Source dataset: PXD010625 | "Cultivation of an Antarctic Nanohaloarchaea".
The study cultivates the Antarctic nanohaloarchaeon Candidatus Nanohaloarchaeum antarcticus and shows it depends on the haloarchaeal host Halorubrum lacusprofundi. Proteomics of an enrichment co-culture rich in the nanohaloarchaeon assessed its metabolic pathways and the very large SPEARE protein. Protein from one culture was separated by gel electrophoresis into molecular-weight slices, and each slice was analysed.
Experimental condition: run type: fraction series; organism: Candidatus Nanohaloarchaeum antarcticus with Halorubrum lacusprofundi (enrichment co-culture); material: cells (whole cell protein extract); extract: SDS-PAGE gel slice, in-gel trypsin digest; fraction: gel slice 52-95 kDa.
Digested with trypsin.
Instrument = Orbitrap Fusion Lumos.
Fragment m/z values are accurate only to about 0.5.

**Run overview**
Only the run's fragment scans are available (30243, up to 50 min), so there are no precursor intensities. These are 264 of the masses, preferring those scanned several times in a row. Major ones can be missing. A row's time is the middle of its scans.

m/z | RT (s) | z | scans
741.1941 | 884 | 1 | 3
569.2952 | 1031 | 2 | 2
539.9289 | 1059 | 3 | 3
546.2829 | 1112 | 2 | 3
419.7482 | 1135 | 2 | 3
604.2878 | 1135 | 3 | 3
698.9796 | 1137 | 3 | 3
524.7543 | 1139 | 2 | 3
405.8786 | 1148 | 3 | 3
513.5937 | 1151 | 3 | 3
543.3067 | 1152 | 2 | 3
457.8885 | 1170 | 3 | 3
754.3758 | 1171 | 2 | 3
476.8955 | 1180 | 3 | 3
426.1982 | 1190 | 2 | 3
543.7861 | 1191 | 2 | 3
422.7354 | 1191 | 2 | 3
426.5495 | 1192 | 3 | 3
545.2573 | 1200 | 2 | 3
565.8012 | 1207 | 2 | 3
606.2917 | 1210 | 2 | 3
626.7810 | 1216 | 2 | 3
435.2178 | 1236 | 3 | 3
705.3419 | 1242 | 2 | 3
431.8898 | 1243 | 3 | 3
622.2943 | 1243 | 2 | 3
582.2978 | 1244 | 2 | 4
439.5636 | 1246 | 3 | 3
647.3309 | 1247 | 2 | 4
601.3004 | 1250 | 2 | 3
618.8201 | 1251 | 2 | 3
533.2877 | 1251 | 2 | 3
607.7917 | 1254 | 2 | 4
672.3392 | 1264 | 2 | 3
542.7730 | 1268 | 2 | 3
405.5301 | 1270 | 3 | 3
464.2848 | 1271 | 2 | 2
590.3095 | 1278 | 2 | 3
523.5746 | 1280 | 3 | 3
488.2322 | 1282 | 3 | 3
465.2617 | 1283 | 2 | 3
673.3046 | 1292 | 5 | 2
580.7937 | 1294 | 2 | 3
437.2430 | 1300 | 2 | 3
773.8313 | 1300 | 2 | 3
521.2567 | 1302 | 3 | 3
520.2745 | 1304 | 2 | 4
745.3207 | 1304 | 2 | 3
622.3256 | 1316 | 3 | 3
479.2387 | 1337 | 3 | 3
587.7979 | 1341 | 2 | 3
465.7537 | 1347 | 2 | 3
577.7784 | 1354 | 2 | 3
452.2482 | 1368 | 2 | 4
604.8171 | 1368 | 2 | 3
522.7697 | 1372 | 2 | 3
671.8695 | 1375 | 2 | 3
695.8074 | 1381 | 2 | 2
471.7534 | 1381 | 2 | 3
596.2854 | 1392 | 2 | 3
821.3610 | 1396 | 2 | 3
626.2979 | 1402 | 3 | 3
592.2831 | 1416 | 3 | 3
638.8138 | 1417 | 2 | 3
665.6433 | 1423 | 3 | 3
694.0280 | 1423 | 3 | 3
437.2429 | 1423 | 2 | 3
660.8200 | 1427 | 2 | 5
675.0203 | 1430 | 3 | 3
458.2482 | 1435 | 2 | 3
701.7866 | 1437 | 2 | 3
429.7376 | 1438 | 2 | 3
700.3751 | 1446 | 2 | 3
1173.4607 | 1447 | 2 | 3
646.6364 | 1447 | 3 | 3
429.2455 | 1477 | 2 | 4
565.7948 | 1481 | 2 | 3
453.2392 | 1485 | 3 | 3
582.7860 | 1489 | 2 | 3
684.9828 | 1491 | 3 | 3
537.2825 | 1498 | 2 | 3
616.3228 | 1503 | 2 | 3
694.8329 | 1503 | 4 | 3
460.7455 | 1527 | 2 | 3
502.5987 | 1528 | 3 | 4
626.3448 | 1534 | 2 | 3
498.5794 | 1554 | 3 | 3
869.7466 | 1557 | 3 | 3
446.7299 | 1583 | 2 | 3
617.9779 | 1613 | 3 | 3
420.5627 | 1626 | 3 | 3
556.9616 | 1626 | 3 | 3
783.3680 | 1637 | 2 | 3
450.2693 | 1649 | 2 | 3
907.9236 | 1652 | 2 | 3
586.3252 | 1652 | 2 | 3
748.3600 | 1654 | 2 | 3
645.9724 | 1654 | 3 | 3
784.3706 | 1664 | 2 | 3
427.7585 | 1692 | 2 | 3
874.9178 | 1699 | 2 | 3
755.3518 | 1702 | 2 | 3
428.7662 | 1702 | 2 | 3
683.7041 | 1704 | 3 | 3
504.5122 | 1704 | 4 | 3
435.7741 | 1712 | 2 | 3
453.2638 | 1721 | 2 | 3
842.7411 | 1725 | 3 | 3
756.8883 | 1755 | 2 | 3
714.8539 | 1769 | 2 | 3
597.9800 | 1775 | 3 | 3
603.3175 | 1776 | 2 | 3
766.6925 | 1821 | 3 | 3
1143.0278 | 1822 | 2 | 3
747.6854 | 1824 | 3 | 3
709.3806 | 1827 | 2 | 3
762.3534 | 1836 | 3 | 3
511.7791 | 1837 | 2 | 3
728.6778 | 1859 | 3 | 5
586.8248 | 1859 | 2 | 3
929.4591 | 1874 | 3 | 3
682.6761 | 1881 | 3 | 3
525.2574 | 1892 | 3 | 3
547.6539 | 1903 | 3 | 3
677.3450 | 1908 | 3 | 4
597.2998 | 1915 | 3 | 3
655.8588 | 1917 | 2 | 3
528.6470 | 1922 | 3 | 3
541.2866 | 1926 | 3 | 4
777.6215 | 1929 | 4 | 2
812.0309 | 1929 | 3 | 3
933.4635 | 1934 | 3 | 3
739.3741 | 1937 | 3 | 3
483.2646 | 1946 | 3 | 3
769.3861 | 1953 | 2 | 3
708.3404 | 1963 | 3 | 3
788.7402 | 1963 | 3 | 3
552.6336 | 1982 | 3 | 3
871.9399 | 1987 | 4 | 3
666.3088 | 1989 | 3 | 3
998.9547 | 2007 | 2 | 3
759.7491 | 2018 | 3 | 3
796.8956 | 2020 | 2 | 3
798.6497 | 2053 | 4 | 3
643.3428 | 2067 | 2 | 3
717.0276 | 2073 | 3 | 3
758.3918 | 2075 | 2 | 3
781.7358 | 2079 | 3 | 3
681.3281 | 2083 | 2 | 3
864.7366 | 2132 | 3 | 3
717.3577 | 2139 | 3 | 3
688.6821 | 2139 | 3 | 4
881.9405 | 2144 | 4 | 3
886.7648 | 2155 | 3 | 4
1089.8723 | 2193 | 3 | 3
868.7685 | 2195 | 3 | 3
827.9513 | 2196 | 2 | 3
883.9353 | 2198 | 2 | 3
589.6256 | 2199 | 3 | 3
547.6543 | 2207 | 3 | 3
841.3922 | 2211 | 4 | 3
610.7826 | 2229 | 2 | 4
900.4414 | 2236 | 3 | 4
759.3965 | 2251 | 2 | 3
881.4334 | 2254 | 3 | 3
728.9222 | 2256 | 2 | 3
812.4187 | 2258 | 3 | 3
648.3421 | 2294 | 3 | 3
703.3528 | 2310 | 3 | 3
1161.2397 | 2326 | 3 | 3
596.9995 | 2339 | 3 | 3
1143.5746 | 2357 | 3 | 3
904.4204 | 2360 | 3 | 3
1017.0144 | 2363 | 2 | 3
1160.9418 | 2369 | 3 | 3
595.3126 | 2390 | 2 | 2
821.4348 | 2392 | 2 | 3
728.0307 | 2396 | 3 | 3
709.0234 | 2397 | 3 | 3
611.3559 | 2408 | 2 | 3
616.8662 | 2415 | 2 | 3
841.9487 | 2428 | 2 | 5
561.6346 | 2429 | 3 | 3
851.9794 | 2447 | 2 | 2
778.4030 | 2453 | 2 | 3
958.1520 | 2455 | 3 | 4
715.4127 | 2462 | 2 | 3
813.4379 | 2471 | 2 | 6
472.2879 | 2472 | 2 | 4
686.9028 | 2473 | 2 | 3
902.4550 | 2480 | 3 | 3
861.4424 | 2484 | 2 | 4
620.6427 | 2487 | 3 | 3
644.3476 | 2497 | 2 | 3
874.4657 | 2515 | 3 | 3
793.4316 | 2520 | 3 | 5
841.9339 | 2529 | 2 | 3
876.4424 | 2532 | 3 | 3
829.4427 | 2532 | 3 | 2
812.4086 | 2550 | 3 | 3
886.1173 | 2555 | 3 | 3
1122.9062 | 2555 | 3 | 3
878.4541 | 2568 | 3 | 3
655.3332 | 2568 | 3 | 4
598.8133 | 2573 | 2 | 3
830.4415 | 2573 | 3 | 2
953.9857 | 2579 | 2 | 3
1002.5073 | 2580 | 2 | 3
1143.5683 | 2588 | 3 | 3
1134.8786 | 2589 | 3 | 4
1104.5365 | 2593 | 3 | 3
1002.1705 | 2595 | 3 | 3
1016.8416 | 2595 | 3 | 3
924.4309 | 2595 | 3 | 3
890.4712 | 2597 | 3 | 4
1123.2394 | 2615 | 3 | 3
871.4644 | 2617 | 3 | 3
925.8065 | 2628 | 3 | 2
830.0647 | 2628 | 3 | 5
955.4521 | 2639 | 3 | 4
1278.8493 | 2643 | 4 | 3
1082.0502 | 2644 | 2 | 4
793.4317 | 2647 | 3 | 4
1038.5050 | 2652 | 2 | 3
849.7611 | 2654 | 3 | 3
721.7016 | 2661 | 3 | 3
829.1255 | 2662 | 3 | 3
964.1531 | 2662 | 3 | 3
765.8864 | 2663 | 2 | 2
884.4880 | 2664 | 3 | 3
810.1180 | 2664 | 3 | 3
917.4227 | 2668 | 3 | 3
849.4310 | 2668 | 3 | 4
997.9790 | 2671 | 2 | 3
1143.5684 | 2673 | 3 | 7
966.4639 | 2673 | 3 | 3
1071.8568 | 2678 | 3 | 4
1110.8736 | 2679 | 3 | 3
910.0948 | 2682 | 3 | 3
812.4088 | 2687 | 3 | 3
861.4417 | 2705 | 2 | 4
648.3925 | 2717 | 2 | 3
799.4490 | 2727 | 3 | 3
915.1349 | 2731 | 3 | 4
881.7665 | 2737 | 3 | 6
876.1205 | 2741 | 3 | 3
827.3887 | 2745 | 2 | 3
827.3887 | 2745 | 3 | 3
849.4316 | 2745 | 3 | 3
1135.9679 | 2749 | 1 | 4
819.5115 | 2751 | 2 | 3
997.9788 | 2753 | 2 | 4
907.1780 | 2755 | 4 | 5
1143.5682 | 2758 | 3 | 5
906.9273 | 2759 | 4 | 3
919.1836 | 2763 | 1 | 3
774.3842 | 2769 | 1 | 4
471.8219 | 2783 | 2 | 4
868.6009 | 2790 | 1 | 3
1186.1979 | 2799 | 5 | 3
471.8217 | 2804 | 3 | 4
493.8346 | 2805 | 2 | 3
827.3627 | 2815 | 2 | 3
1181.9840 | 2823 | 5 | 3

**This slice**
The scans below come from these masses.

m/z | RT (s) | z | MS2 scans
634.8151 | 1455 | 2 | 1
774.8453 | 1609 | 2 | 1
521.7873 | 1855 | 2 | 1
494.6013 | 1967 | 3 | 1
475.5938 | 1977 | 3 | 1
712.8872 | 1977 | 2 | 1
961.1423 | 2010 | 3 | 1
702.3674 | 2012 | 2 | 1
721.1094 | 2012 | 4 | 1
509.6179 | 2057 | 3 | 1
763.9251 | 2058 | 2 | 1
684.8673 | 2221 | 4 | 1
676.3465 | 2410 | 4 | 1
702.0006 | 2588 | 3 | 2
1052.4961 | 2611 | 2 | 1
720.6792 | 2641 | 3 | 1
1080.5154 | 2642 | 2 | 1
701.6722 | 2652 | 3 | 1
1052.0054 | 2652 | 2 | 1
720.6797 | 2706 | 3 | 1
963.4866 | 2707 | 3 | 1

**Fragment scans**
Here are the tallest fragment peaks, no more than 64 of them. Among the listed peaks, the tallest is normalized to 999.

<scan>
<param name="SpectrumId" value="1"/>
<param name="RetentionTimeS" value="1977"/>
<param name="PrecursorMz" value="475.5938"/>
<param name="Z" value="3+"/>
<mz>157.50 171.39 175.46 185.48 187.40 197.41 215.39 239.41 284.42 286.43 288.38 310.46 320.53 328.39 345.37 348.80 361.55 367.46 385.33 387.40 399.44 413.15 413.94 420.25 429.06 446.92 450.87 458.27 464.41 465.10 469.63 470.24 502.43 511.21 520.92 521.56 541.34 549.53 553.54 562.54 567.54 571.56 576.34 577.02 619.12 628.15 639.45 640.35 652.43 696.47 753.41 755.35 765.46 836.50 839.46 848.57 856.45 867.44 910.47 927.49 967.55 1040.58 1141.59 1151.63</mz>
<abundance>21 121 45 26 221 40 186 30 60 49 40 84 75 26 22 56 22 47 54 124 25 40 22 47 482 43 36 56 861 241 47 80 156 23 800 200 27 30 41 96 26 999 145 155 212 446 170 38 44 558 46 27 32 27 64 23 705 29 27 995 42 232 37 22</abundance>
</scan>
Leading candidate: GLLTLAC(cam)GHDVLR
Conf.: 0.99
Lower-ranked matches: none close
What each peak is: 571.56 [y10^2+]; 927.49 [y8]; 464.41 [y8^2+]; 520.92 [y9^2+]; 856.45 [y7]; 696.47 [y6]; 429.06 [y7^2+]; 628.15 [y11^2+]; 1040.58 [y9]; 619.12 [y11-H2O^2+]; 639.45 [y5]; 502.43 [y4]; 387.40 [y3]; 171.39 [b2]; 562.54 [y10-H2O^2+]; 839.46 [y7-NH3]; 284.42 [b3]; 348.80 [y6^2+]; 385.33 [b4]; 288.38 [y2]; 640.35 [y5 M+1]; 1141.59 [y10]; 910.47 [y8-NH3]

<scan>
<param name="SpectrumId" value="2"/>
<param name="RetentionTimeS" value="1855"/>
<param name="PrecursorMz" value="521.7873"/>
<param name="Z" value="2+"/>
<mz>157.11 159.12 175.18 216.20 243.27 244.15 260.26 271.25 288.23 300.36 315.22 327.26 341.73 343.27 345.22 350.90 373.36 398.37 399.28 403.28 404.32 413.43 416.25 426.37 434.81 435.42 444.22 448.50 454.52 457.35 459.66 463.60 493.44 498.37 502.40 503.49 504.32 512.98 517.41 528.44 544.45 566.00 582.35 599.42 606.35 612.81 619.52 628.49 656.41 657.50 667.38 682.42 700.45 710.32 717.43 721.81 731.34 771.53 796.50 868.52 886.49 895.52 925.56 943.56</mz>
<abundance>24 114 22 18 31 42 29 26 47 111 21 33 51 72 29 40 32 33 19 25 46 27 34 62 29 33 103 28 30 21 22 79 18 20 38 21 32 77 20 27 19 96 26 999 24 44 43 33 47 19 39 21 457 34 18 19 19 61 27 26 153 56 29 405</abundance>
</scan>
Leading candidate: VGWTPEVVR
Conf.: 0.99
Lower-ranked matches: none close
What each peak is: 599.42 [y5]; 700.45 [y6]; 943.56 [y8]; 886.49 [y7]; 159.12 [immonium W]; 300.36 [y5^2+]; 444.22 [b4]; 343.27 [b3]; 502.40 [y4]; 416.25 [a4]; 373.36 [y3]; 925.56 [y8-H2O]; 582.35 [y5-NH3]; 175.18 [y1]; 315.22 [a3]; 682.42 [y6-H2O]

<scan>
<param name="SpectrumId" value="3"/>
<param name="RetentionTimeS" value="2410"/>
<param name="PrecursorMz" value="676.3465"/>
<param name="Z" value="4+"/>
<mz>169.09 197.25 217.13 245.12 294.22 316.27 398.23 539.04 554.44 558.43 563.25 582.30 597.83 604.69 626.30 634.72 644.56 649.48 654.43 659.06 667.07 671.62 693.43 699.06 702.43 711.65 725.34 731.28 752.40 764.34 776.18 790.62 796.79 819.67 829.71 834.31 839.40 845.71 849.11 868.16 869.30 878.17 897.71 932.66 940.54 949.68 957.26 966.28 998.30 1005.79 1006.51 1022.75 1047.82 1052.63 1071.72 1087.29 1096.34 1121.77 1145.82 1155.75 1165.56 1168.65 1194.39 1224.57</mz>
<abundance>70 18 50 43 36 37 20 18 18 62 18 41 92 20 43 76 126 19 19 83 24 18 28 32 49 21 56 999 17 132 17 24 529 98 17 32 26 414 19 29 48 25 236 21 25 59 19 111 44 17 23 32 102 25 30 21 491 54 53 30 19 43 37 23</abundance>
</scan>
Leading candidate: APFPVPYHGVSEEEALRGLEMVFK
Conf.: 0.99
Lower-ranked matches: none close
What each peak is: 731.28 [y19^3+]; 796.79 [y21^3+ or b15-H2O^2+]; 1096.34 [y19^2+]; 845.71 [y22^3+]; 897.71 [y16^2+]; 764.34 [y20^3+]; 644.56 [y17^3+]; 966.28 [y17^2+]; 1047.82 [y18^2+]; 819.67 [y14^2+]; 169.09 [b2]; 582.30 [y10^2+]; 1194.39 [y21^2+]; 316.27 [b3]; 294.22 [y2]; 1155.75 [b21^2+]; 940.54 [b17^2+]; 711.65 [y12^2+]

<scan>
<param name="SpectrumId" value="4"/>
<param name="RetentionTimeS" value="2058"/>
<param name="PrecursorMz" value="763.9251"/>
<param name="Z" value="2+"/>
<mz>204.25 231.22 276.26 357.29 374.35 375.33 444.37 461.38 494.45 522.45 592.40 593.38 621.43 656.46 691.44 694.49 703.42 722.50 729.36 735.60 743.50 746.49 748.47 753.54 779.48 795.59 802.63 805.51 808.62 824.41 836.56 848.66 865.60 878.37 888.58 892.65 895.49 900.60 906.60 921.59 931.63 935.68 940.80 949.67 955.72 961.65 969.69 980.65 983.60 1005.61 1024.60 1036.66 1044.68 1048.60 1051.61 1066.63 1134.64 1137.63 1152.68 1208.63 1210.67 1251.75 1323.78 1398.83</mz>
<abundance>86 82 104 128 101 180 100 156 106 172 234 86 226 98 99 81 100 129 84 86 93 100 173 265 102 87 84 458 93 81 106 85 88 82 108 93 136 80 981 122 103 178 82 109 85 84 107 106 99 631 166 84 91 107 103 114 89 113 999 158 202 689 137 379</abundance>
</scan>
Leading candidate: KFVFVTGGVMSGLGK
Conf.: 0.99
Lower-ranked matches: none close
What each peak is: 1152.68 [y12]; 906.60 [y10]; 1251.75 [y13]; 1005.61 [y11]; 805.51 [y9]; 1398.83 [y14]; 592.40 [y6]; 621.43 [b5]; 1210.67 [b12]; 375.33 [b3]; 935.68 [b9]; 748.47 [y8]; 522.45 [b4]; 461.38 [y5]; 1323.78 [b13]; 722.50 [b6]; 357.29 [b3-H2O or y4-NH3]; 1066.63 [b10]; 888.58 [y10-H2O]; 1048.60 [b10-H2O]; 836.56 [b8]; 494.45 [a4 or y11-H2O^2+]; 276.26 [b2]; 779.48 [b7]; 374.35 [y4]; 444.37 [y5-NH3]; 691.44 [y7]; 1134.64 [y12-H2O]; 593.38 [y6 M+1]; 204.25 [y2]; 694.49 [a6]

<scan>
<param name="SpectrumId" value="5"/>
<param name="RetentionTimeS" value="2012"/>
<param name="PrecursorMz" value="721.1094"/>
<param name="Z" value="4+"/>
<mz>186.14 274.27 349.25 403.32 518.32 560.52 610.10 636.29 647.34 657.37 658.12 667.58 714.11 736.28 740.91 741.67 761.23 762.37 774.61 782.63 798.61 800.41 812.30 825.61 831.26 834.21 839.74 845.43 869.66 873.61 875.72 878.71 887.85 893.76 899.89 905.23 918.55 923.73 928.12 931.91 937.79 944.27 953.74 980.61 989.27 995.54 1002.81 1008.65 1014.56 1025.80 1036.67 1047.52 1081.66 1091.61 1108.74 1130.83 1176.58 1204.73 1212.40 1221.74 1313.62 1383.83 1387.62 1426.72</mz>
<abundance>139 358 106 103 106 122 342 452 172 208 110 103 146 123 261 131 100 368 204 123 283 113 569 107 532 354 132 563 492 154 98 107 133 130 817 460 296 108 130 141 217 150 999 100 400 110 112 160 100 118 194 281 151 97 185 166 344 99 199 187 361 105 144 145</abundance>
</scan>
Leading candidate: ANYVIDRYLLPHLHEEGVDEEDVR
Conf.: 0.95
Lower-ranked matches: none close
What each peak is: 899.89 [y22^3+]; 812.30 [y20^3+]; 845.43 [y21^3+]; 831.26 [y14^2+]; 762.37 [y6]; 1313.62 [y11]; 274.27 [y2]; 1176.58 [y10]; 1047.52 [y9]; 937.79 [y23^3+]; 657.37 [y11^2+]; 1221.74 [b10]; 1108.74 [b9]; 647.34 [y5]; 944.27 [y16^2+]; 714.11 [y12^2+]; 1426.72 [y12]; 186.14 [b2]; 887.85 [y15^2+]; 736.28 [y18^3+]; 782.63 [y13^2+]; 1025.80 [y17^2+]; 995.54 [b8]; 518.32 [y4]; 349.25 [b3]; 1204.73 [b10-NH3]; 1091.61 [b9-NH3]

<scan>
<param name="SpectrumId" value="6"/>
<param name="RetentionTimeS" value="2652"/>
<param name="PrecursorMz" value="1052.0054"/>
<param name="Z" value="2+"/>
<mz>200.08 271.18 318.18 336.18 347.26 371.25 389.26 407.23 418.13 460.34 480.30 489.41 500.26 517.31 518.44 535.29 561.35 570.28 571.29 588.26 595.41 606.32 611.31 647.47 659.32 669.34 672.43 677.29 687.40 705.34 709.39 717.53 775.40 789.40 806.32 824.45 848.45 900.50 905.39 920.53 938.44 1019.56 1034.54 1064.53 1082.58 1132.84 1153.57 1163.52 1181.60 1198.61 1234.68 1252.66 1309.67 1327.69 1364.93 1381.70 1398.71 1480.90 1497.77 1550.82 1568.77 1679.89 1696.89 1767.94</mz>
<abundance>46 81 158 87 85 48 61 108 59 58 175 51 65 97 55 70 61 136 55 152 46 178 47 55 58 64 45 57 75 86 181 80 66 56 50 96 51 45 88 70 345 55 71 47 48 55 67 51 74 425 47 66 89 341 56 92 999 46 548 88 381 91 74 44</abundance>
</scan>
Leading candidate: STFAQAVAEFLNDNDYAVK
Conf.: 0.99
Lower-ranked matches: none close
What each peak is: 1398.71 [y12]; 1497.77 [y13]; 1198.61 [y10]; 1568.77 [y14]; 938.44 [y8]; 1327.69 [y11]; 709.39 [y6]; 606.32 [b6]; 480.30 [y4]; 318.18 [b3-H2O]; 588.26 [b6-H2O]; 407.23 [b4]; 517.31 [b5-H2O]; 824.45 [y7]; 1381.70 [y12-NH3]; 1679.89 [y15-NH3]; 1309.67 [y11-H2O]; 1550.82 [y14-H2O]; 905.39 [b9]; 336.18 [b3]; 705.34 [b7]; 687.40 [b7-H2O]; 1696.89 [y15]; 1181.60 [y10-NH3]; 920.53 [y8-H2O]; 535.29 [b5]; 389.26 [b4-H2O]; 806.32 [y7-H2O]; 595.41 [y5]; 1767.94 [y16]

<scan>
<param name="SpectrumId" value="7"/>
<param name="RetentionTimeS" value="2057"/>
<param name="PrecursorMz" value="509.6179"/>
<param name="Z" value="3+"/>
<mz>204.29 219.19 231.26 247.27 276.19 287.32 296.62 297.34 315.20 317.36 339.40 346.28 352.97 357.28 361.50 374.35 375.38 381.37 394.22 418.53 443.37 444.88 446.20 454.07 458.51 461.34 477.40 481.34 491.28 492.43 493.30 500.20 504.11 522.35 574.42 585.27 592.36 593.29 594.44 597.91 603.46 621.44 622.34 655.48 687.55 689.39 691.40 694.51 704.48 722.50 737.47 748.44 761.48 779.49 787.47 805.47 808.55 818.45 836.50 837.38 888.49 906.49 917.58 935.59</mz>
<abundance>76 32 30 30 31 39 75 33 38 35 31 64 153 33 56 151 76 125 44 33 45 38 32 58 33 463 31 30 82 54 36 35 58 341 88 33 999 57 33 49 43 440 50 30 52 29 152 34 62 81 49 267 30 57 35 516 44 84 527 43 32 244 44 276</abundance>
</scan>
Same neutral mass as scan 4, in a different charge state and at about the same time. Shared peaks include scan 4's y2, y4, y5, y6, y7, y8, y9 and y10.
Leading candidate: KFVFVTGGVMSGLGK
Conf.: 0.99
Lower-ranked matches: none close
What each peak is: 592.36 [y6]; 836.50 [b8]; 805.47 [y9]; 461.34 [y5]; 621.44 [b5]; 522.35 [b4]; 935.59 [b9]; 748.44 [y8]; 906.49 [y10]; 352.97 [b6-H2O^2+]; 691.40 [y7]; 374.35 [y4]; 381.37 [b7-H2O^2+]; 574.42 [y6-H2O]; 818.45 [b8-H2O]; 722.50 [b6]; 204.29 [y2]; 346.28 [y7^2+]; 704.48 [b6-H2O]; 779.49 [b7]; 593.29 [y6 M+1]; 622.34 [b5 M+1]; 917.58 [b9-H2O]; 603.46 [b5-H2O]; 837.38 [b8 M+1]; 317.36 [y3]; 276.19 [b2]; 761.48 [b7-H2O]

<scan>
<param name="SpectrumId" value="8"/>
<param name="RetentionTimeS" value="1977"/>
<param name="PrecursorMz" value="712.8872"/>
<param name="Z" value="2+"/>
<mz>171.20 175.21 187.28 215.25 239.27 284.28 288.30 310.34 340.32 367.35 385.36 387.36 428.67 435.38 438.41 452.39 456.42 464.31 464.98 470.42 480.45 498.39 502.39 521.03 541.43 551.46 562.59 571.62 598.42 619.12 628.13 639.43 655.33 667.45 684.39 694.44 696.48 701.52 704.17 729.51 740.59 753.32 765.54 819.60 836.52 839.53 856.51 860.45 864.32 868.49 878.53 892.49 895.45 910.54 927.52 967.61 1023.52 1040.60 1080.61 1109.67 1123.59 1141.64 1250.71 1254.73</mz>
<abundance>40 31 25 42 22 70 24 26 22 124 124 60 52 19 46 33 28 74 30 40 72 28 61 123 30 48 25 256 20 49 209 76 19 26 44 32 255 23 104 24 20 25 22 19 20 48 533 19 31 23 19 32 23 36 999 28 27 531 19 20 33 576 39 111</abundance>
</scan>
Same neutral mass as scan 1, in a different charge state and at about the same time. Shared peaks include scan 1's y7, y8, y8^2+, y9, y9^2+, y10, y10^2+ and y11^2+.
Leading candidate: GLLTLAC(cam)GHDVLR
Conf.: 0.99
Lower-ranked matches: none close
What each peak is: 927.52 [y8]; 1141.64 [y10]; 856.51 [y7]; 1040.60 [y9]; 571.62 [y10^2+]; 696.48 [y6]; 628.13 [y11^2+]; 385.36 [b4]; 367.35 [b4-H2O]; 521.03 [y9^2+]; 1254.73 [y11]; 704.17 [p-H2O^2+]; 639.43 [y5]; 464.31 [y8^2+]; 480.45 [b5-H2O]; 284.28 [b3]; 502.39 [y4]; 387.36 [y3]; 839.53 [y7-NH3]; 551.46 [b6-H2O]; 171.20 [b2]; 470.42 [a5]; 1250.71 [b12]; 910.54 [y8-NH3]; 1123.59 [y10-H2O]; 175.21 [y1]; 541.43 [a6]; 498.39 [b5]; 1023.52 [y9-NH3]; 729.51 [b7]; 288.30 [y2]; 701.52 [a7]; 1109.67 [a11]

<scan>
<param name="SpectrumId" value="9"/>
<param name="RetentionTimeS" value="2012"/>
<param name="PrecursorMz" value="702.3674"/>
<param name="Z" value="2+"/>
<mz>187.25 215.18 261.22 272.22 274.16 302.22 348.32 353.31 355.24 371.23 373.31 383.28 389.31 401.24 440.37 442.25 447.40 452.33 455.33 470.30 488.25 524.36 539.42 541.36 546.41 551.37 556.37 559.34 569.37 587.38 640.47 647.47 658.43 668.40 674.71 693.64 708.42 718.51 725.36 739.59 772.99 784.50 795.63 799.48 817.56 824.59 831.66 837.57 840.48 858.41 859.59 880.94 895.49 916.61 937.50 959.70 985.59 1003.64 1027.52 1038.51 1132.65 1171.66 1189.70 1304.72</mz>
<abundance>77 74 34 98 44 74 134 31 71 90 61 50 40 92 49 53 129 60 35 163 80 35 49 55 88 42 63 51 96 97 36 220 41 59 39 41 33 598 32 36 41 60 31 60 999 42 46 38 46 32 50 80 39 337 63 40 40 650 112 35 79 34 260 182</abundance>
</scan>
Leading candidate: VDGESVVATVVSGGK
Conf.: 0.90
Lower-ranked matches: none close
What each peak is: 817.56 [y9]; 1003.64 [y11]; 718.51 [y8]; 916.61 [y10]; 1189.70 [y13]; 647.47 [y7]; 1304.72 [y14]; 470.30 [b5-H2O]; 348.32 [y4]; 447.40 [y5]; 272.22 [b3]; 587.38 [b6]; 569.37 [b6-H2O]; 401.24 [b4]; 546.41 [y6]; 488.25 [b5]; 1132.65 [y12]; 215.18 [b2]; 373.31 [a4]; 799.48 [y9-H2O]; 668.40 [b7-H2O]; 559.34 [a6]; 383.28 [b4-H2O]; 840.48 [b9-H2O]; 658.43 [a7]; 693.64 [p-H2O^2+]; 985.59 [y11-H2O]; 739.59 [b8-H2O]; 1171.66 [y13-H2O]; 261.22 [y3]; 858.41 [b9]

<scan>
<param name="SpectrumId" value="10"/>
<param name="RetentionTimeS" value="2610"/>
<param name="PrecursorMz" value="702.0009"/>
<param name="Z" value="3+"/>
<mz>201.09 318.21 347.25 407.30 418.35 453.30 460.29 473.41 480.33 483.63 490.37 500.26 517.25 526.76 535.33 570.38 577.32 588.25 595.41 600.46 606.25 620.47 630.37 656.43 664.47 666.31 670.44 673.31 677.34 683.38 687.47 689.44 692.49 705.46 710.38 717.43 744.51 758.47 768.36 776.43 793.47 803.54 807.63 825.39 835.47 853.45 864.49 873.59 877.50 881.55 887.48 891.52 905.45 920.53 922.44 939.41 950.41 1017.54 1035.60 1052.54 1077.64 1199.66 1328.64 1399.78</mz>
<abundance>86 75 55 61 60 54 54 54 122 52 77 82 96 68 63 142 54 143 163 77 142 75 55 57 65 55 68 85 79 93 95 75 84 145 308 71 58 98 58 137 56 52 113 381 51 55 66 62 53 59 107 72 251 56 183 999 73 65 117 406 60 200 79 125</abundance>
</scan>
Relative to scan 6, this peptide measures about 0.98 Da heavier. Shared peaks include that scan's b4, b5, b6, b7, b9, y4 and y5.
Leading candidate: STFAQAVAEFLNDN(deam)DYAVK
Conf.: 0.98
Lower-ranked matches: none close
What each peak is: 939.41 [y8]; 1052.54 [y9 or b10]; 825.39 [y7]; 710.38 [y6]; 905.45 [b9]; 1199.66 [y10]; 922.44 [y8-NH3]; 595.41 [y5]; 705.46 [b7]; 588.25 [b6-H2O]; 606.25 [b6]; 776.43 [b8]; 1399.78 [y12]; 480.33 [y4]; 887.48 [b9-H2O]; 758.47 [b8-H2O]; 517.25 [b5-H2O]; 687.47 [b7-H2O]; 1328.64 [y11]; 600.46 [y10^2+]; 318.21 [b3-H2O]; 535.33 [b5]; 407.30 [b4]; 453.30 [b9^2+]; 577.32 [y5-H2O]

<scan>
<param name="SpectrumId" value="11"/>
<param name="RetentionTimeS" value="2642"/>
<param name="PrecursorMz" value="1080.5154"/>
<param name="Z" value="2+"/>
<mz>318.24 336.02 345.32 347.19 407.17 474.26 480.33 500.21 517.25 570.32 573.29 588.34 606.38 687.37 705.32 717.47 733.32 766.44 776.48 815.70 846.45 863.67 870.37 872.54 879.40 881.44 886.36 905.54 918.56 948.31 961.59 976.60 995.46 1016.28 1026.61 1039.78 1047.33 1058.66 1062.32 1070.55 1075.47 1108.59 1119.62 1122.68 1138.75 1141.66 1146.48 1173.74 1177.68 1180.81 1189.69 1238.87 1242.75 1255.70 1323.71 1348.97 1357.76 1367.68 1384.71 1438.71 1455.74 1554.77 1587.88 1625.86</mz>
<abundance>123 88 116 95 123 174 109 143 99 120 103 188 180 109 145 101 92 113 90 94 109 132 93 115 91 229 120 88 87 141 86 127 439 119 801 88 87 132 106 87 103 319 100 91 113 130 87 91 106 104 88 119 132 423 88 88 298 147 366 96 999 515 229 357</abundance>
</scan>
Relative to scan 6, the neutral mass is about 57.02 Da heavier. Recurring here: that scan's b4, b6, b7, b9 and y4. Moved by the same mass: scan 6's y6 to 766.44, y7 to 881.44, y8 to 995.46, y10 to 1255.70, y11 to 1384.71.
Leading candidate: STFAQAVAEFLNDND(cam)YAVK
Conf.: 0.60
Lower-ranked matches: STFAQAVAEFLND(cam)NDYAVK (0.10)
Positional isomers that this scan does not fully resolve.
What each peak is, taking the likeliest candidate: 1455.74 [y12]; 1554.77 [y13]; 995.46 [y8]; 1255.70 [y10]; 1384.71 [y11]; 1625.86 [y14]; 1108.59 [y9]; 881.44 [y7]; 588.34 [b6-H2O]; 606.38 [b6]; 1367.68 [y11-NH3]; 705.32 [b7]; 407.17 [b4]; 318.24 [b3-H2O]; 766.44 [y6]; 687.37 [b7-H2O]; 480.33 [y4]; 517.25 [b5-H2O]; 1438.71 [y12-NH3]; 776.48 [b8]; 905.54 [b9]

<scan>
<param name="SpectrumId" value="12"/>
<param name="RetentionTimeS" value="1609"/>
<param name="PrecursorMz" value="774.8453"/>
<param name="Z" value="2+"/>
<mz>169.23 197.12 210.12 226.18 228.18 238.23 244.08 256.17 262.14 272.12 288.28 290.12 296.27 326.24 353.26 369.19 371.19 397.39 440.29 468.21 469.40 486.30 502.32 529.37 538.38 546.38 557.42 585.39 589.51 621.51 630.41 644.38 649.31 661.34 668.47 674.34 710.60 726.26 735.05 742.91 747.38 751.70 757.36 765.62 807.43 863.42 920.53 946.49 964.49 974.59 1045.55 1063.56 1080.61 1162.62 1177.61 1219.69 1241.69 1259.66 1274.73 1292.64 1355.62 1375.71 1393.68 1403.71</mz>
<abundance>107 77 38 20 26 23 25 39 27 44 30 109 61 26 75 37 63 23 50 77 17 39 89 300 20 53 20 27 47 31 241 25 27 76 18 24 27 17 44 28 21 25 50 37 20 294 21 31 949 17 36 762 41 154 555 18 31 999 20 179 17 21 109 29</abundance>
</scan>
Leading candidate: EC(cam)PVVTSDDEELR
Conf.: 0.99
Lower-ranked matches: none close
What each peak is: 1259.66 [y11]; 964.49 [y8]; 1063.56 [y9]; 529.37 [y4-NH3]; 863.42 [y7]; 630.41 [y11^2+]; 1162.62 [y10]; 290.12 [b2]; 468.21 [b4-H2O]; 661.34 [y5]; 546.38 [y4]; 272.12 [b2-H2O]; 486.30 [b4]; 369.19 [b3-H2O]; 1045.55 [y9-H2O]; 1241.69 [y11-H2O]; 946.49 [y8-H2O]; 288.28 [y2]; 710.60 [y12^2+]; 585.39 [b5]; 262.14 [a2]; 644.38 [y5-NH3]; 557.42 [a5]; 469.40 [b4-H2O M+1]

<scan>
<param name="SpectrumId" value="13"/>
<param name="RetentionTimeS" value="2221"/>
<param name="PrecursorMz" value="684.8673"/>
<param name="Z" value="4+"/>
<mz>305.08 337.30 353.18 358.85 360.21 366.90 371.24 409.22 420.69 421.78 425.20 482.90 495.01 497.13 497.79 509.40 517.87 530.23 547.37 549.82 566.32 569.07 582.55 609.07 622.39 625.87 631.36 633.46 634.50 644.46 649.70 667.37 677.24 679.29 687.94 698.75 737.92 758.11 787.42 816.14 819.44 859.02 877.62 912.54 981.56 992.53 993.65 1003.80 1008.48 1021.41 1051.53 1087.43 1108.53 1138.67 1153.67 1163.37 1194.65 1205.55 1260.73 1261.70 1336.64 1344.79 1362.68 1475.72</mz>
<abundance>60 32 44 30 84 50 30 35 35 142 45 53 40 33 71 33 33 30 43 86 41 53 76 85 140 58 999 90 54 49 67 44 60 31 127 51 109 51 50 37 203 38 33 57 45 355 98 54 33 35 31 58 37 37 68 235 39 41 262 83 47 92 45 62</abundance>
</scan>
Leading candidate: YREALPFDLGVTLPEGGTPLHTVPR picked at isotope +1
Conf.: 0.99
Lower-ranked matches: none close
What each peak is: 992.53 [b8]; 1260.73 [y12]; 1163.37 [y11]; 819.44 [y7]; 737.92 [y14^2+]; 993.65 [b8 M+1]; 1344.79 [b12-H2O]; 633.46 [b5]; 609.07 [y5]; 1475.72 [b13]; 1003.80 [y19^2+]; 1362.68 [b12]; 353.18 [y3-H2O]; 1108.53 [y21^2+]; 816.14 [y16^2+]; 517.87 [y10^2+]; 877.62 [b7]; 371.24 [y3]

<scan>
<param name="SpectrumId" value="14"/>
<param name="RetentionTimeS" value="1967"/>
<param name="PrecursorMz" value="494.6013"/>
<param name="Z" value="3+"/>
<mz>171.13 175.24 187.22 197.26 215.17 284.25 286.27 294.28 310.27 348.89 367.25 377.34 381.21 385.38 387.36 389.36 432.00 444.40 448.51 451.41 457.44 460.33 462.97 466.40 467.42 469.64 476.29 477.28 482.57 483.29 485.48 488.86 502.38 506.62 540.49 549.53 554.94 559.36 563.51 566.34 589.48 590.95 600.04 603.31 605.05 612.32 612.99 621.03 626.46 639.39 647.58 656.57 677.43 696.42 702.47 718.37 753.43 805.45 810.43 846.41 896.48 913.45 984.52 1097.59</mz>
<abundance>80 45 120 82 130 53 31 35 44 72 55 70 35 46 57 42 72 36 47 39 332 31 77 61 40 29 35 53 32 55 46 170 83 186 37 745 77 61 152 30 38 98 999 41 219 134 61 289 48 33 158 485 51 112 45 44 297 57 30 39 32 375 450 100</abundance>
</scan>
Against scan 8, this peptide measures about 57.02 Da heavier. Recurring here: that scan's b2, b3, y1, y3 and y4. Shifted by that mass: scan 8's y5 to 696.42, y6 to 753.43, y7 to 913.45, y8 to 984.52, y9 to 1097.59.
Leading candidate: GLLTLAC(cam)GH(cam)DVLR
Conf.: 0.55
Lower-ranked matches: GLLTLAC(cam)GHD(cam)VLR (0.20)
Positional isomers that this scan does not fully resolve.
What each peak is, taking the likeliest candidate: 600.04 [y10^2+]; 549.53 [y9^2+]; 656.57 [y11^2+]; 984.52 [y8]; 913.45 [y7]; 457.44 [y7^2+]; 753.43 [y6]; 488.86 [p-H2O^3+]; 647.58 [y11-H2O^2+]; 696.42 [y5]; 1097.59 [y9]; 590.95 [y10-H2O^2+]; 502.38 [y4]; 171.13 [b2]; 377.34 [y6^2+]; 387.36 [y3]; 367.25 [b4-H2O]; 284.25 [b3]; 175.24 [y1]; 896.48 [y7-NH3]

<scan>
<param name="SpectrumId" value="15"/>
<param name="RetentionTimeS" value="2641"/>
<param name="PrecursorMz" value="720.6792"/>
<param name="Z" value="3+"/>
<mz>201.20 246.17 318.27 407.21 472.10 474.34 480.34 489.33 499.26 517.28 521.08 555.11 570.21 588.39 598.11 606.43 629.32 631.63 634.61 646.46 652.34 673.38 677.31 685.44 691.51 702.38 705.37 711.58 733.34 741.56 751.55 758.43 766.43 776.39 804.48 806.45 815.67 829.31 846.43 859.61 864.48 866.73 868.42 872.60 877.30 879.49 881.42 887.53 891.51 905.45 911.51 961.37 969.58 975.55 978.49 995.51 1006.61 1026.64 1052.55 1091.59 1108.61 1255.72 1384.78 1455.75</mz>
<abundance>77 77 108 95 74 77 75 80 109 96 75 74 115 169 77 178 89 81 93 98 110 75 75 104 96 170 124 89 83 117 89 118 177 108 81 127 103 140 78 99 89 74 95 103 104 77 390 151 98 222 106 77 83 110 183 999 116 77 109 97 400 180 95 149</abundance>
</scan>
Against scan 6, the neutral mass is about 57.02 Da heavier. Shared peaks include scan 6's b4, b6, b7, b9 and y4. Shifted by that mass: that scan's y5 to 652.34, y6 to 766.43, y7 to 881.42, y8 to 995.51, y10 to 1255.72.
Leading candidate: STFAQAVAEFLNDND(cam)YAVK
Conf.: 0.85
Lower-ranked matches: none close
What each peak is: 995.51 [y8]; 1108.61 [y9]; 881.42 [y7]; 905.45 [b9]; 978.49 [y8-NH3]; 1255.72 [y10]; 606.43 [b6]; 766.43 [y6]; 588.39 [b6-H2O]; 1455.75 [y12]; 705.37 [b7]; 758.43 [b8-H2O]; 652.34 [y5]; 1052.55 [b10]; 776.39 [b8]; 1091.59 [y9-NH3]; 517.28 [b5-H2O]; 407.21 [b4]; 868.42 [y15-H2O^2+]; 1384.78 [y11]; 864.48 [y7-NH3]; 804.48 [y14-H2O^2+]; 246.17 [y2]; 480.34 [y4]; 677.31 [a7]; 555.11 [y9^2+]

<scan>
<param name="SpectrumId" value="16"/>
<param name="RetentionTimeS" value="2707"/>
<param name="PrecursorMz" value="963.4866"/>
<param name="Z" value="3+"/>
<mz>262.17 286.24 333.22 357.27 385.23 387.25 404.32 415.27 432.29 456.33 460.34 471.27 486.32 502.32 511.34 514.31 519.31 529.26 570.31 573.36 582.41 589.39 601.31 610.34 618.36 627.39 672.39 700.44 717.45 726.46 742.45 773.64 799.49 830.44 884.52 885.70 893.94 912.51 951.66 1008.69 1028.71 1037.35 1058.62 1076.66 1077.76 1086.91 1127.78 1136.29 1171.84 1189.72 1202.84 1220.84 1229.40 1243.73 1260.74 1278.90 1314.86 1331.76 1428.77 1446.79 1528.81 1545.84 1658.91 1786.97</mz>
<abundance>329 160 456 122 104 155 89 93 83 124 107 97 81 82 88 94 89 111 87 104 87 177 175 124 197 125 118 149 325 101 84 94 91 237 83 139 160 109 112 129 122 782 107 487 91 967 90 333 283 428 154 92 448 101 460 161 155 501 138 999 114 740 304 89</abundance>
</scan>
Leading candidate: FNAVDAVVGNDQLVDAAIDMLKEANAGK
Conf.: 0.99
Lower-ranked matches: none close
What each peak is: 1446.79 [y14]; 1086.91 [y21^2+ or b21^2+]; 1037.35 [y20^2+]; 1545.84 [y15]; 1331.76 [y13]; 1076.66 [y10]; 1260.74 [y12]; 333.22 [b3]; 1229.40 [y24^2+]; 1189.72 [y11]; 1136.29 [y22^2+]; 262.17 [b2]; 717.45 [y7 or b7]; 1658.91 [y16]; 1171.84 [y23^2+]; 830.44 [y8]; 618.36 [b6]; 589.39 [y6]; 601.31 [b6-NH3]; 1278.90 [y25^2+]; 893.94 [y17^2+]; 700.44 [y7-NH3 or b7-NH3]; 1428.77 [y14-H2O]; 1008.69 [y19^2+]; 1528.81 [y15-NH3]; 951.66 [y18^2+]; 529.26 [b5-H2O]; 460.34 [y5]; 1058.62 [y10-H2O]; 1243.73 [y12-NH3]; 773.64 [y15^2+]; 415.27 [b4-NH3]; 1077.76 [y10 M+1]; 799.49 [b8-NH3]; 404.32 [a4]; 519.31 [a5]; 1786.97 [y17]; 432.29 [b4]

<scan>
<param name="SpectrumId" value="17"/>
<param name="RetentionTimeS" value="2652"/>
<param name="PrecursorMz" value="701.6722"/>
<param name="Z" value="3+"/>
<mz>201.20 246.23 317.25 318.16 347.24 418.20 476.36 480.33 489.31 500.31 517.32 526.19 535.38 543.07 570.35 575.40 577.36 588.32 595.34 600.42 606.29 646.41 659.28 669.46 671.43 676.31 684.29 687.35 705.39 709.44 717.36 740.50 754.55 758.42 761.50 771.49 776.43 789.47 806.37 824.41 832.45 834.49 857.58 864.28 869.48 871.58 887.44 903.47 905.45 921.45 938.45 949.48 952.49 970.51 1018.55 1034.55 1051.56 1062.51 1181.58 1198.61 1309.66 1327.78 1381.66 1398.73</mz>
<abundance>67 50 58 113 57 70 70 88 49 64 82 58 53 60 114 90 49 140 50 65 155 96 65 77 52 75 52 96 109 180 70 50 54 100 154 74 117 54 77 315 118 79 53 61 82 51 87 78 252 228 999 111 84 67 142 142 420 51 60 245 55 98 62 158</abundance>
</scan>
The same neutral mass as scan 6, in a different charge state and at about the same time. Shared peaks include scan 6's y4, y5, y6, y7, y8, y10, y11 and y12.
Leading candidate: STFAQAVAEFLNDNDYAVK
Conf.: 0.99
Lower-ranked matches: none close
What each peak is: 938.45 [y8]; 1051.56 [y9]; 824.41 [y7]; 905.45 [b9]; 1198.61 [y10]; 921.45 [y8-NH3]; 709.44 [y6]; 1398.73 [y12]; 606.29 [b6]; 1034.55 [b10-H2O or y9-NH3]; 588.32 [b6-H2O]; 776.43 [b8]; 318.16 [b3-H2O]; 705.39 [b7]; 758.42 [b8-H2O]; 1327.78 [y11]; 687.35 [b7-H2O]; 480.33 [y4]; 887.44 [b9-H2O]; 517.32 [b5-H2O or y9-H2O^2+]; 806.37 [y7-H2O]; 1381.66 [y12-NH3]; 1181.58 [y10-NH3]; 317.25 [y3]; 526.19 [y9^2+]; 1309.66 [y11-H2O]; 535.38 [b5]; 595.34 [y5]; 246.23 [y2]; 740.50 [y13-H2O^2+]; 577.36 [y5-H2O]

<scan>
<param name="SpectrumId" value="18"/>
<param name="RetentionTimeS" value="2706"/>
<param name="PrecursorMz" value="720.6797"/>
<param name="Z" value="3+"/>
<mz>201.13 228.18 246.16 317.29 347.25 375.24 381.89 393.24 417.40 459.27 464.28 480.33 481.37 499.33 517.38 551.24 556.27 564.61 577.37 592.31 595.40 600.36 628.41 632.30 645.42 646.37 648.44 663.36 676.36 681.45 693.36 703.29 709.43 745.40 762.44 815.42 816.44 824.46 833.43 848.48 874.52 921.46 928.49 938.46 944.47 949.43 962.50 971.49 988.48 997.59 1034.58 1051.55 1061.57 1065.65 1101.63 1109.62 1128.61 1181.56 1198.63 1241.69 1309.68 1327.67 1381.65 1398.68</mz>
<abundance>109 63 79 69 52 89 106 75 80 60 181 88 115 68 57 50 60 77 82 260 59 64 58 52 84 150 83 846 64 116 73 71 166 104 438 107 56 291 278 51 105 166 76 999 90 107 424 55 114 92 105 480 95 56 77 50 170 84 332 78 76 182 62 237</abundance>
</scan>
Compared with scan 6, this peptide measures about 57.02 Da heavier. The peaks in common include that scan's y4, y5, y6, y7, y8, y10, y11 and y12. Shifted by that mass: scan 6's b3 to 393.24, b4 to 464.28, b5 to 592.31, b6 to 663.36, b7 to 762.44.
Leading candidate: (cam)-STFAQAVAEFLNDNDYAVK
Conf.: 0.75
Lower-ranked matches: none close
What each peak is: 938.46 [y8]; 663.36 [b6]; 1051.55 [y9]; 762.44 [b7]; 962.50 [b9]; 1198.63 [y10]; 824.46 [y7]; 833.43 [b8]; 592.31 [b5]; 1398.68 [y12]; 1327.67 [y11]; 464.28 [b4]; 709.43 [y6]; 921.46 [y8-NH3]; 646.37 [b6-NH3]; 815.42 [b8-H2O]; 381.89 [b7^2+]; 745.40 [b7-NH3]; 944.47 [b9-H2O]; 375.24 [b3-H2O]; 480.33 [y4]; 1181.56 [y10-NH3]; 645.42 [b6-H2O]; 577.37 [y5-H2O]; 1309.68 [y11-H2O]; 393.24 [b3]; 317.29 [y3]; 1381.65 [y12-NH3]; 595.40 [y5]; 517.38 [y9-H2O^2+]; 1109.62 [b10]

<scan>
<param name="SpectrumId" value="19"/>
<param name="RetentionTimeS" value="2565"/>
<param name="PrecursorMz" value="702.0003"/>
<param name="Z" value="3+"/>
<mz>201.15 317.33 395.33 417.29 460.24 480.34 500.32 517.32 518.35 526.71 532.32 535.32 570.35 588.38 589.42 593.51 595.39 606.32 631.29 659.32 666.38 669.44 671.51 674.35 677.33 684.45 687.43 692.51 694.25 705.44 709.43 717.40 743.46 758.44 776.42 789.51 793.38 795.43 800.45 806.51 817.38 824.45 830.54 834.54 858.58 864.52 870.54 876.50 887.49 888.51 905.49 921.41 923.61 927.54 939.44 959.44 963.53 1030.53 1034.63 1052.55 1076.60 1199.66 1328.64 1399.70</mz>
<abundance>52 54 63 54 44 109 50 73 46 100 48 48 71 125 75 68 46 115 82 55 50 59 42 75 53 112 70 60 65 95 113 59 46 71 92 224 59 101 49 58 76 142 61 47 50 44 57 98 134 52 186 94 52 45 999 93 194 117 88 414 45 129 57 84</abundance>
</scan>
The same precursor as scan 10. A modification may sit on another residue here, which would move the fragments between the two sites. Shared peaks include that scan's b8, b9, y4, y5, y8, y10, y11 and y12.
Leading candidate: STFAQAVAEFLN(deam)DNDYAVK
Conf.: 0.99
Lower-ranked matches: none close
What each peak is: 939.44 [y8]; 1052.55 [y9 or b10]; 905.49 [b9]; 824.45 [y7]; 887.49 [b9-H2O]; 1199.66 [y10]; 588.38 [b6-H2O]; 606.32 [b6]; 709.43 [y6]; 480.34 [y4]; 526.71 [y9^2+ or b10^2+]; 705.44 [b7]; 921.41 [y8-H2O]; 776.42 [b8]; 1399.70 [y12]; 517.32 [b5-H2O]; 758.44 [b8-H2O]; 687.43 [b7-H2O]; 806.51 [y7-H2O]; 1328.64 [y11]; 317.33 [y3]; 535.32 [b5]; 595.39 [y5]

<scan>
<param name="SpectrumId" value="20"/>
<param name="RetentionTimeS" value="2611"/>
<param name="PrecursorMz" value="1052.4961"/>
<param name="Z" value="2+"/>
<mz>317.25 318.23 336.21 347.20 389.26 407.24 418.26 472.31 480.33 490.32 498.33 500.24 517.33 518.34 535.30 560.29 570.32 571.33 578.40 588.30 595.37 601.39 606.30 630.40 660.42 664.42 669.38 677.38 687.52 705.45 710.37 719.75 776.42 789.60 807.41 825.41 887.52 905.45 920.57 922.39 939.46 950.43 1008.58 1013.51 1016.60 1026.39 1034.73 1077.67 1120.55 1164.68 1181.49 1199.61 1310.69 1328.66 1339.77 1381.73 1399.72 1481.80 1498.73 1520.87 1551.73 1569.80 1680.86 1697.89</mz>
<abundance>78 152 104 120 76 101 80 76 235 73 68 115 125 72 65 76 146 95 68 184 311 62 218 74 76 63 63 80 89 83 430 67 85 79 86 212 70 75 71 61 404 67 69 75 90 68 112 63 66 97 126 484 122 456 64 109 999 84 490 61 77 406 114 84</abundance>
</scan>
The same neutral mass as scan 19, at another charge. A modification may sit on another residue here, which would move the fragments between the two sites. Recurring here: scan 19's b9, y3, y4, y5, y8, y10, y11 and y12.
Leading candidate: STFAQAVAEFLNDN(deam)DYAVK
Conf.: 0.98
Lower-ranked matches: none close
What each peak is: 1399.72 [y12]; 1498.73 [y13]; 1199.61 [y10]; 1328.66 [y11]; 710.37 [y6]; 1569.80 [y14]; 939.46 [y8]; 595.37 [y5]; 480.33 [y4]; 606.30 [b6]; 825.41 [y7]; 588.30 [b6-H2O]; 318.23 [b3-H2O]; 517.33 [b5-H2O]; 1310.69 [y11-H2O]; 1680.86 [y15-NH3]; 1381.73 [y12-H2O]; 336.21 [b3]; 407.24 [b4]; 687.52 [b7-H2O]; 807.41 [y7-H2O]; 776.42 [b8]; 1481.80 [y13-NH3 or a14]; 1697.89 [y15]; 705.45 [b7]; 677.38 [a7]; 317.25 [y3]; 1551.73 [y14-H2O]; 389.26 [b4-H2O]; 905.45 [b9]; 887.52 [b9-H2O]; 535.30 [b5]; 922.39 [y8-NH3]

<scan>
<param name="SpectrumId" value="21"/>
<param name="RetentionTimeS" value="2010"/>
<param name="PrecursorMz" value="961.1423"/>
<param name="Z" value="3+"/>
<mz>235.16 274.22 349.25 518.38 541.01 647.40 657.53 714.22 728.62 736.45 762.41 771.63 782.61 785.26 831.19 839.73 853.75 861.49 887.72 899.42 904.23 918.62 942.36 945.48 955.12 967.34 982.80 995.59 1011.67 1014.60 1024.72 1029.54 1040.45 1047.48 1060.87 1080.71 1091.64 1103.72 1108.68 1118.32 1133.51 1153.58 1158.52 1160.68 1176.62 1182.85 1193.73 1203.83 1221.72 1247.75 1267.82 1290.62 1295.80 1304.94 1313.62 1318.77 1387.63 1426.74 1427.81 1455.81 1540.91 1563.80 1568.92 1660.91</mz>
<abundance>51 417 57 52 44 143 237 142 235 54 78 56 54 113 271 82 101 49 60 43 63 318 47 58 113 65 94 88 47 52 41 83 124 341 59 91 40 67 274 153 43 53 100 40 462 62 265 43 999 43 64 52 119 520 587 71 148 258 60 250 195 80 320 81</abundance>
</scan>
Same neutral mass as scan 5, in a different charge state and at about the same time. Recurring here: scan 5's y10, y11, y11^2+, y12, y12^2+, y13^2+, y14^2+ and y15^2+.
Leading candidate: ANYVIDRYLLPHLHEEGVDEEDVR
Conf.: 0.98
Lower-ranked matches: none close
What each peak is: 1221.72 [b10]; 1313.62 [y11]; 1304.94 [b22^2+]; 1176.62 [y10]; 274.22 [y2]; 1047.48 [y9]; 1568.92 [b13]; 1108.68 [b9]; 831.19 [y14^2+]; 1193.73 [a10]; 1426.74 [y12]; 1455.81 [b12]; 657.53 [y11^2+]; 728.62 [b12^2+]; 1540.91 [a13]; 1118.32 [b19^2+]; 647.40 [y5]; 714.22 [y12^2+]; 1295.80 [b22-H2O^2+]; 955.12 [p-H2O^3+]; 785.26 [b13^2+]; 853.75 [b14^2+]; 1158.52 [y10-H2O]; 982.80 [b16^2+]; 1080.71 [a9]; 995.59 [b8]; 1029.54 [y9-H2O]; 1660.91 [y14]; 1563.80 [y13]; 762.41 [y6]; 1318.77 [b11]; 1103.72 [y18^2+]; 1182.85 [b20^2+]; 887.72 [y15^2+]; 1427.81 [y12 M+1]; 1060.87 [b18^2+]; 349.25 [b3]; 782.61 [y13^2+]; 518.38 [y4]; 861.49 [y7]; 1203.83 [b10-H2O]; 1091.64 [b9-NH3]

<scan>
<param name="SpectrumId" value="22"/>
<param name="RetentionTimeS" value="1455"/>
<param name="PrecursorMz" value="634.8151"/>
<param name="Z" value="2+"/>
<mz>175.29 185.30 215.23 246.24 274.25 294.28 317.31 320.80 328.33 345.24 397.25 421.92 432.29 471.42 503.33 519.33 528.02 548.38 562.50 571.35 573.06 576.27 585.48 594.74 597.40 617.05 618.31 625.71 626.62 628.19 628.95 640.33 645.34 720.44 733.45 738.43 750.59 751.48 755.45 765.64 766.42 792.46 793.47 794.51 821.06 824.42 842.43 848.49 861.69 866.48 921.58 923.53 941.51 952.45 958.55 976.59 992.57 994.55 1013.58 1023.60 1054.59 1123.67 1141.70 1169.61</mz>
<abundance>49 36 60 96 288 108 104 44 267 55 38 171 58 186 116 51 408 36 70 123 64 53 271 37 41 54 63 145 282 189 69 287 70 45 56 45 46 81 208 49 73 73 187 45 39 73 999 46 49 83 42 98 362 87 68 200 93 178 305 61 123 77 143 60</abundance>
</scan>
Leading candidate: VDLVSDHADAAR
Conf.: 0.99
Lower-ranked matches: none close
What each peak is: 842.43 [y8]; 528.02 [y10^2+]; 941.51 [y9]; 640.33 [y6]; 585.48 [y11^2+]; 328.33 [b3]; 755.45 [y7]; 471.42 [y9^2+]; 421.92 [y8^2+]; 625.71 [p-H2O^2+]; 1054.59 [y10]; 503.33 [y5]; 317.31 [y3]; 923.53 [y9-H2O]; 246.24 [y2]; 952.45 [b9]; 766.42 [b7]; 824.42 [y8-H2O]; 1023.60 [b10]; 215.23 [b2]; 1169.61 [y11]; 432.29 [y4]; 175.29 [y1]; 320.80 [y6^2+]

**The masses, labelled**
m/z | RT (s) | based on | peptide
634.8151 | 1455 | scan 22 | VDLVSDHADAAR
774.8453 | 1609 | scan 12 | EC(cam)PVVTSDDEELR
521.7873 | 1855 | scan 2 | VGWTPEVVR
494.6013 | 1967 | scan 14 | GLLTLAC(cam)GH(cam)DVLR (uncertain)
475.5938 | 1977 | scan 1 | GLLTLAC(cam)GHDVLR
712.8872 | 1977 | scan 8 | GLLTLAC(cam)GHDVLR
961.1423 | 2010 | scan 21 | ANYVIDRYLLPHLHEEGVDEEDVR
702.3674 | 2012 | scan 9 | VDGESVVATVVSGGK
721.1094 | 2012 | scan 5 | ANYVIDRYLLPHLHEEGVDEEDVR
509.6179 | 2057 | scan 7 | KFVFVTGGVMSGLGK
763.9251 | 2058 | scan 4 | KFVFVTGGVMSGLGK
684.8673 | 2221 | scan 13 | YREALPFDLGVTLPEGGTPLHTVPR picked at isotope +1
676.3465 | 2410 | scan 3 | APFPVPYHGVSEEEALRGLEMVFK
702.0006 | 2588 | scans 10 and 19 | STFAQAVAEFLN(deam)DNDYAVK
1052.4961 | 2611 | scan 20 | STFAQAVAEFLNDN(deam)DYAVK
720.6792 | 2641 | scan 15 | STFAQAVAEFLNDND(cam)YAVK
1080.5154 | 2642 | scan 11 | STFAQAVAEFLNDND(cam)YAVK (uncertain)
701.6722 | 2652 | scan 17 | STFAQAVAEFLNDNDYAVK
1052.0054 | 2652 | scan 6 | STFAQAVAEFLNDNDYAVK
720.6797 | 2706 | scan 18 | (cam)-STFAQAVAEFLNDNDYAVK (uncertain)
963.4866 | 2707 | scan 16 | FNAVDAVVGNDQLVDAAIDMLKEANAGK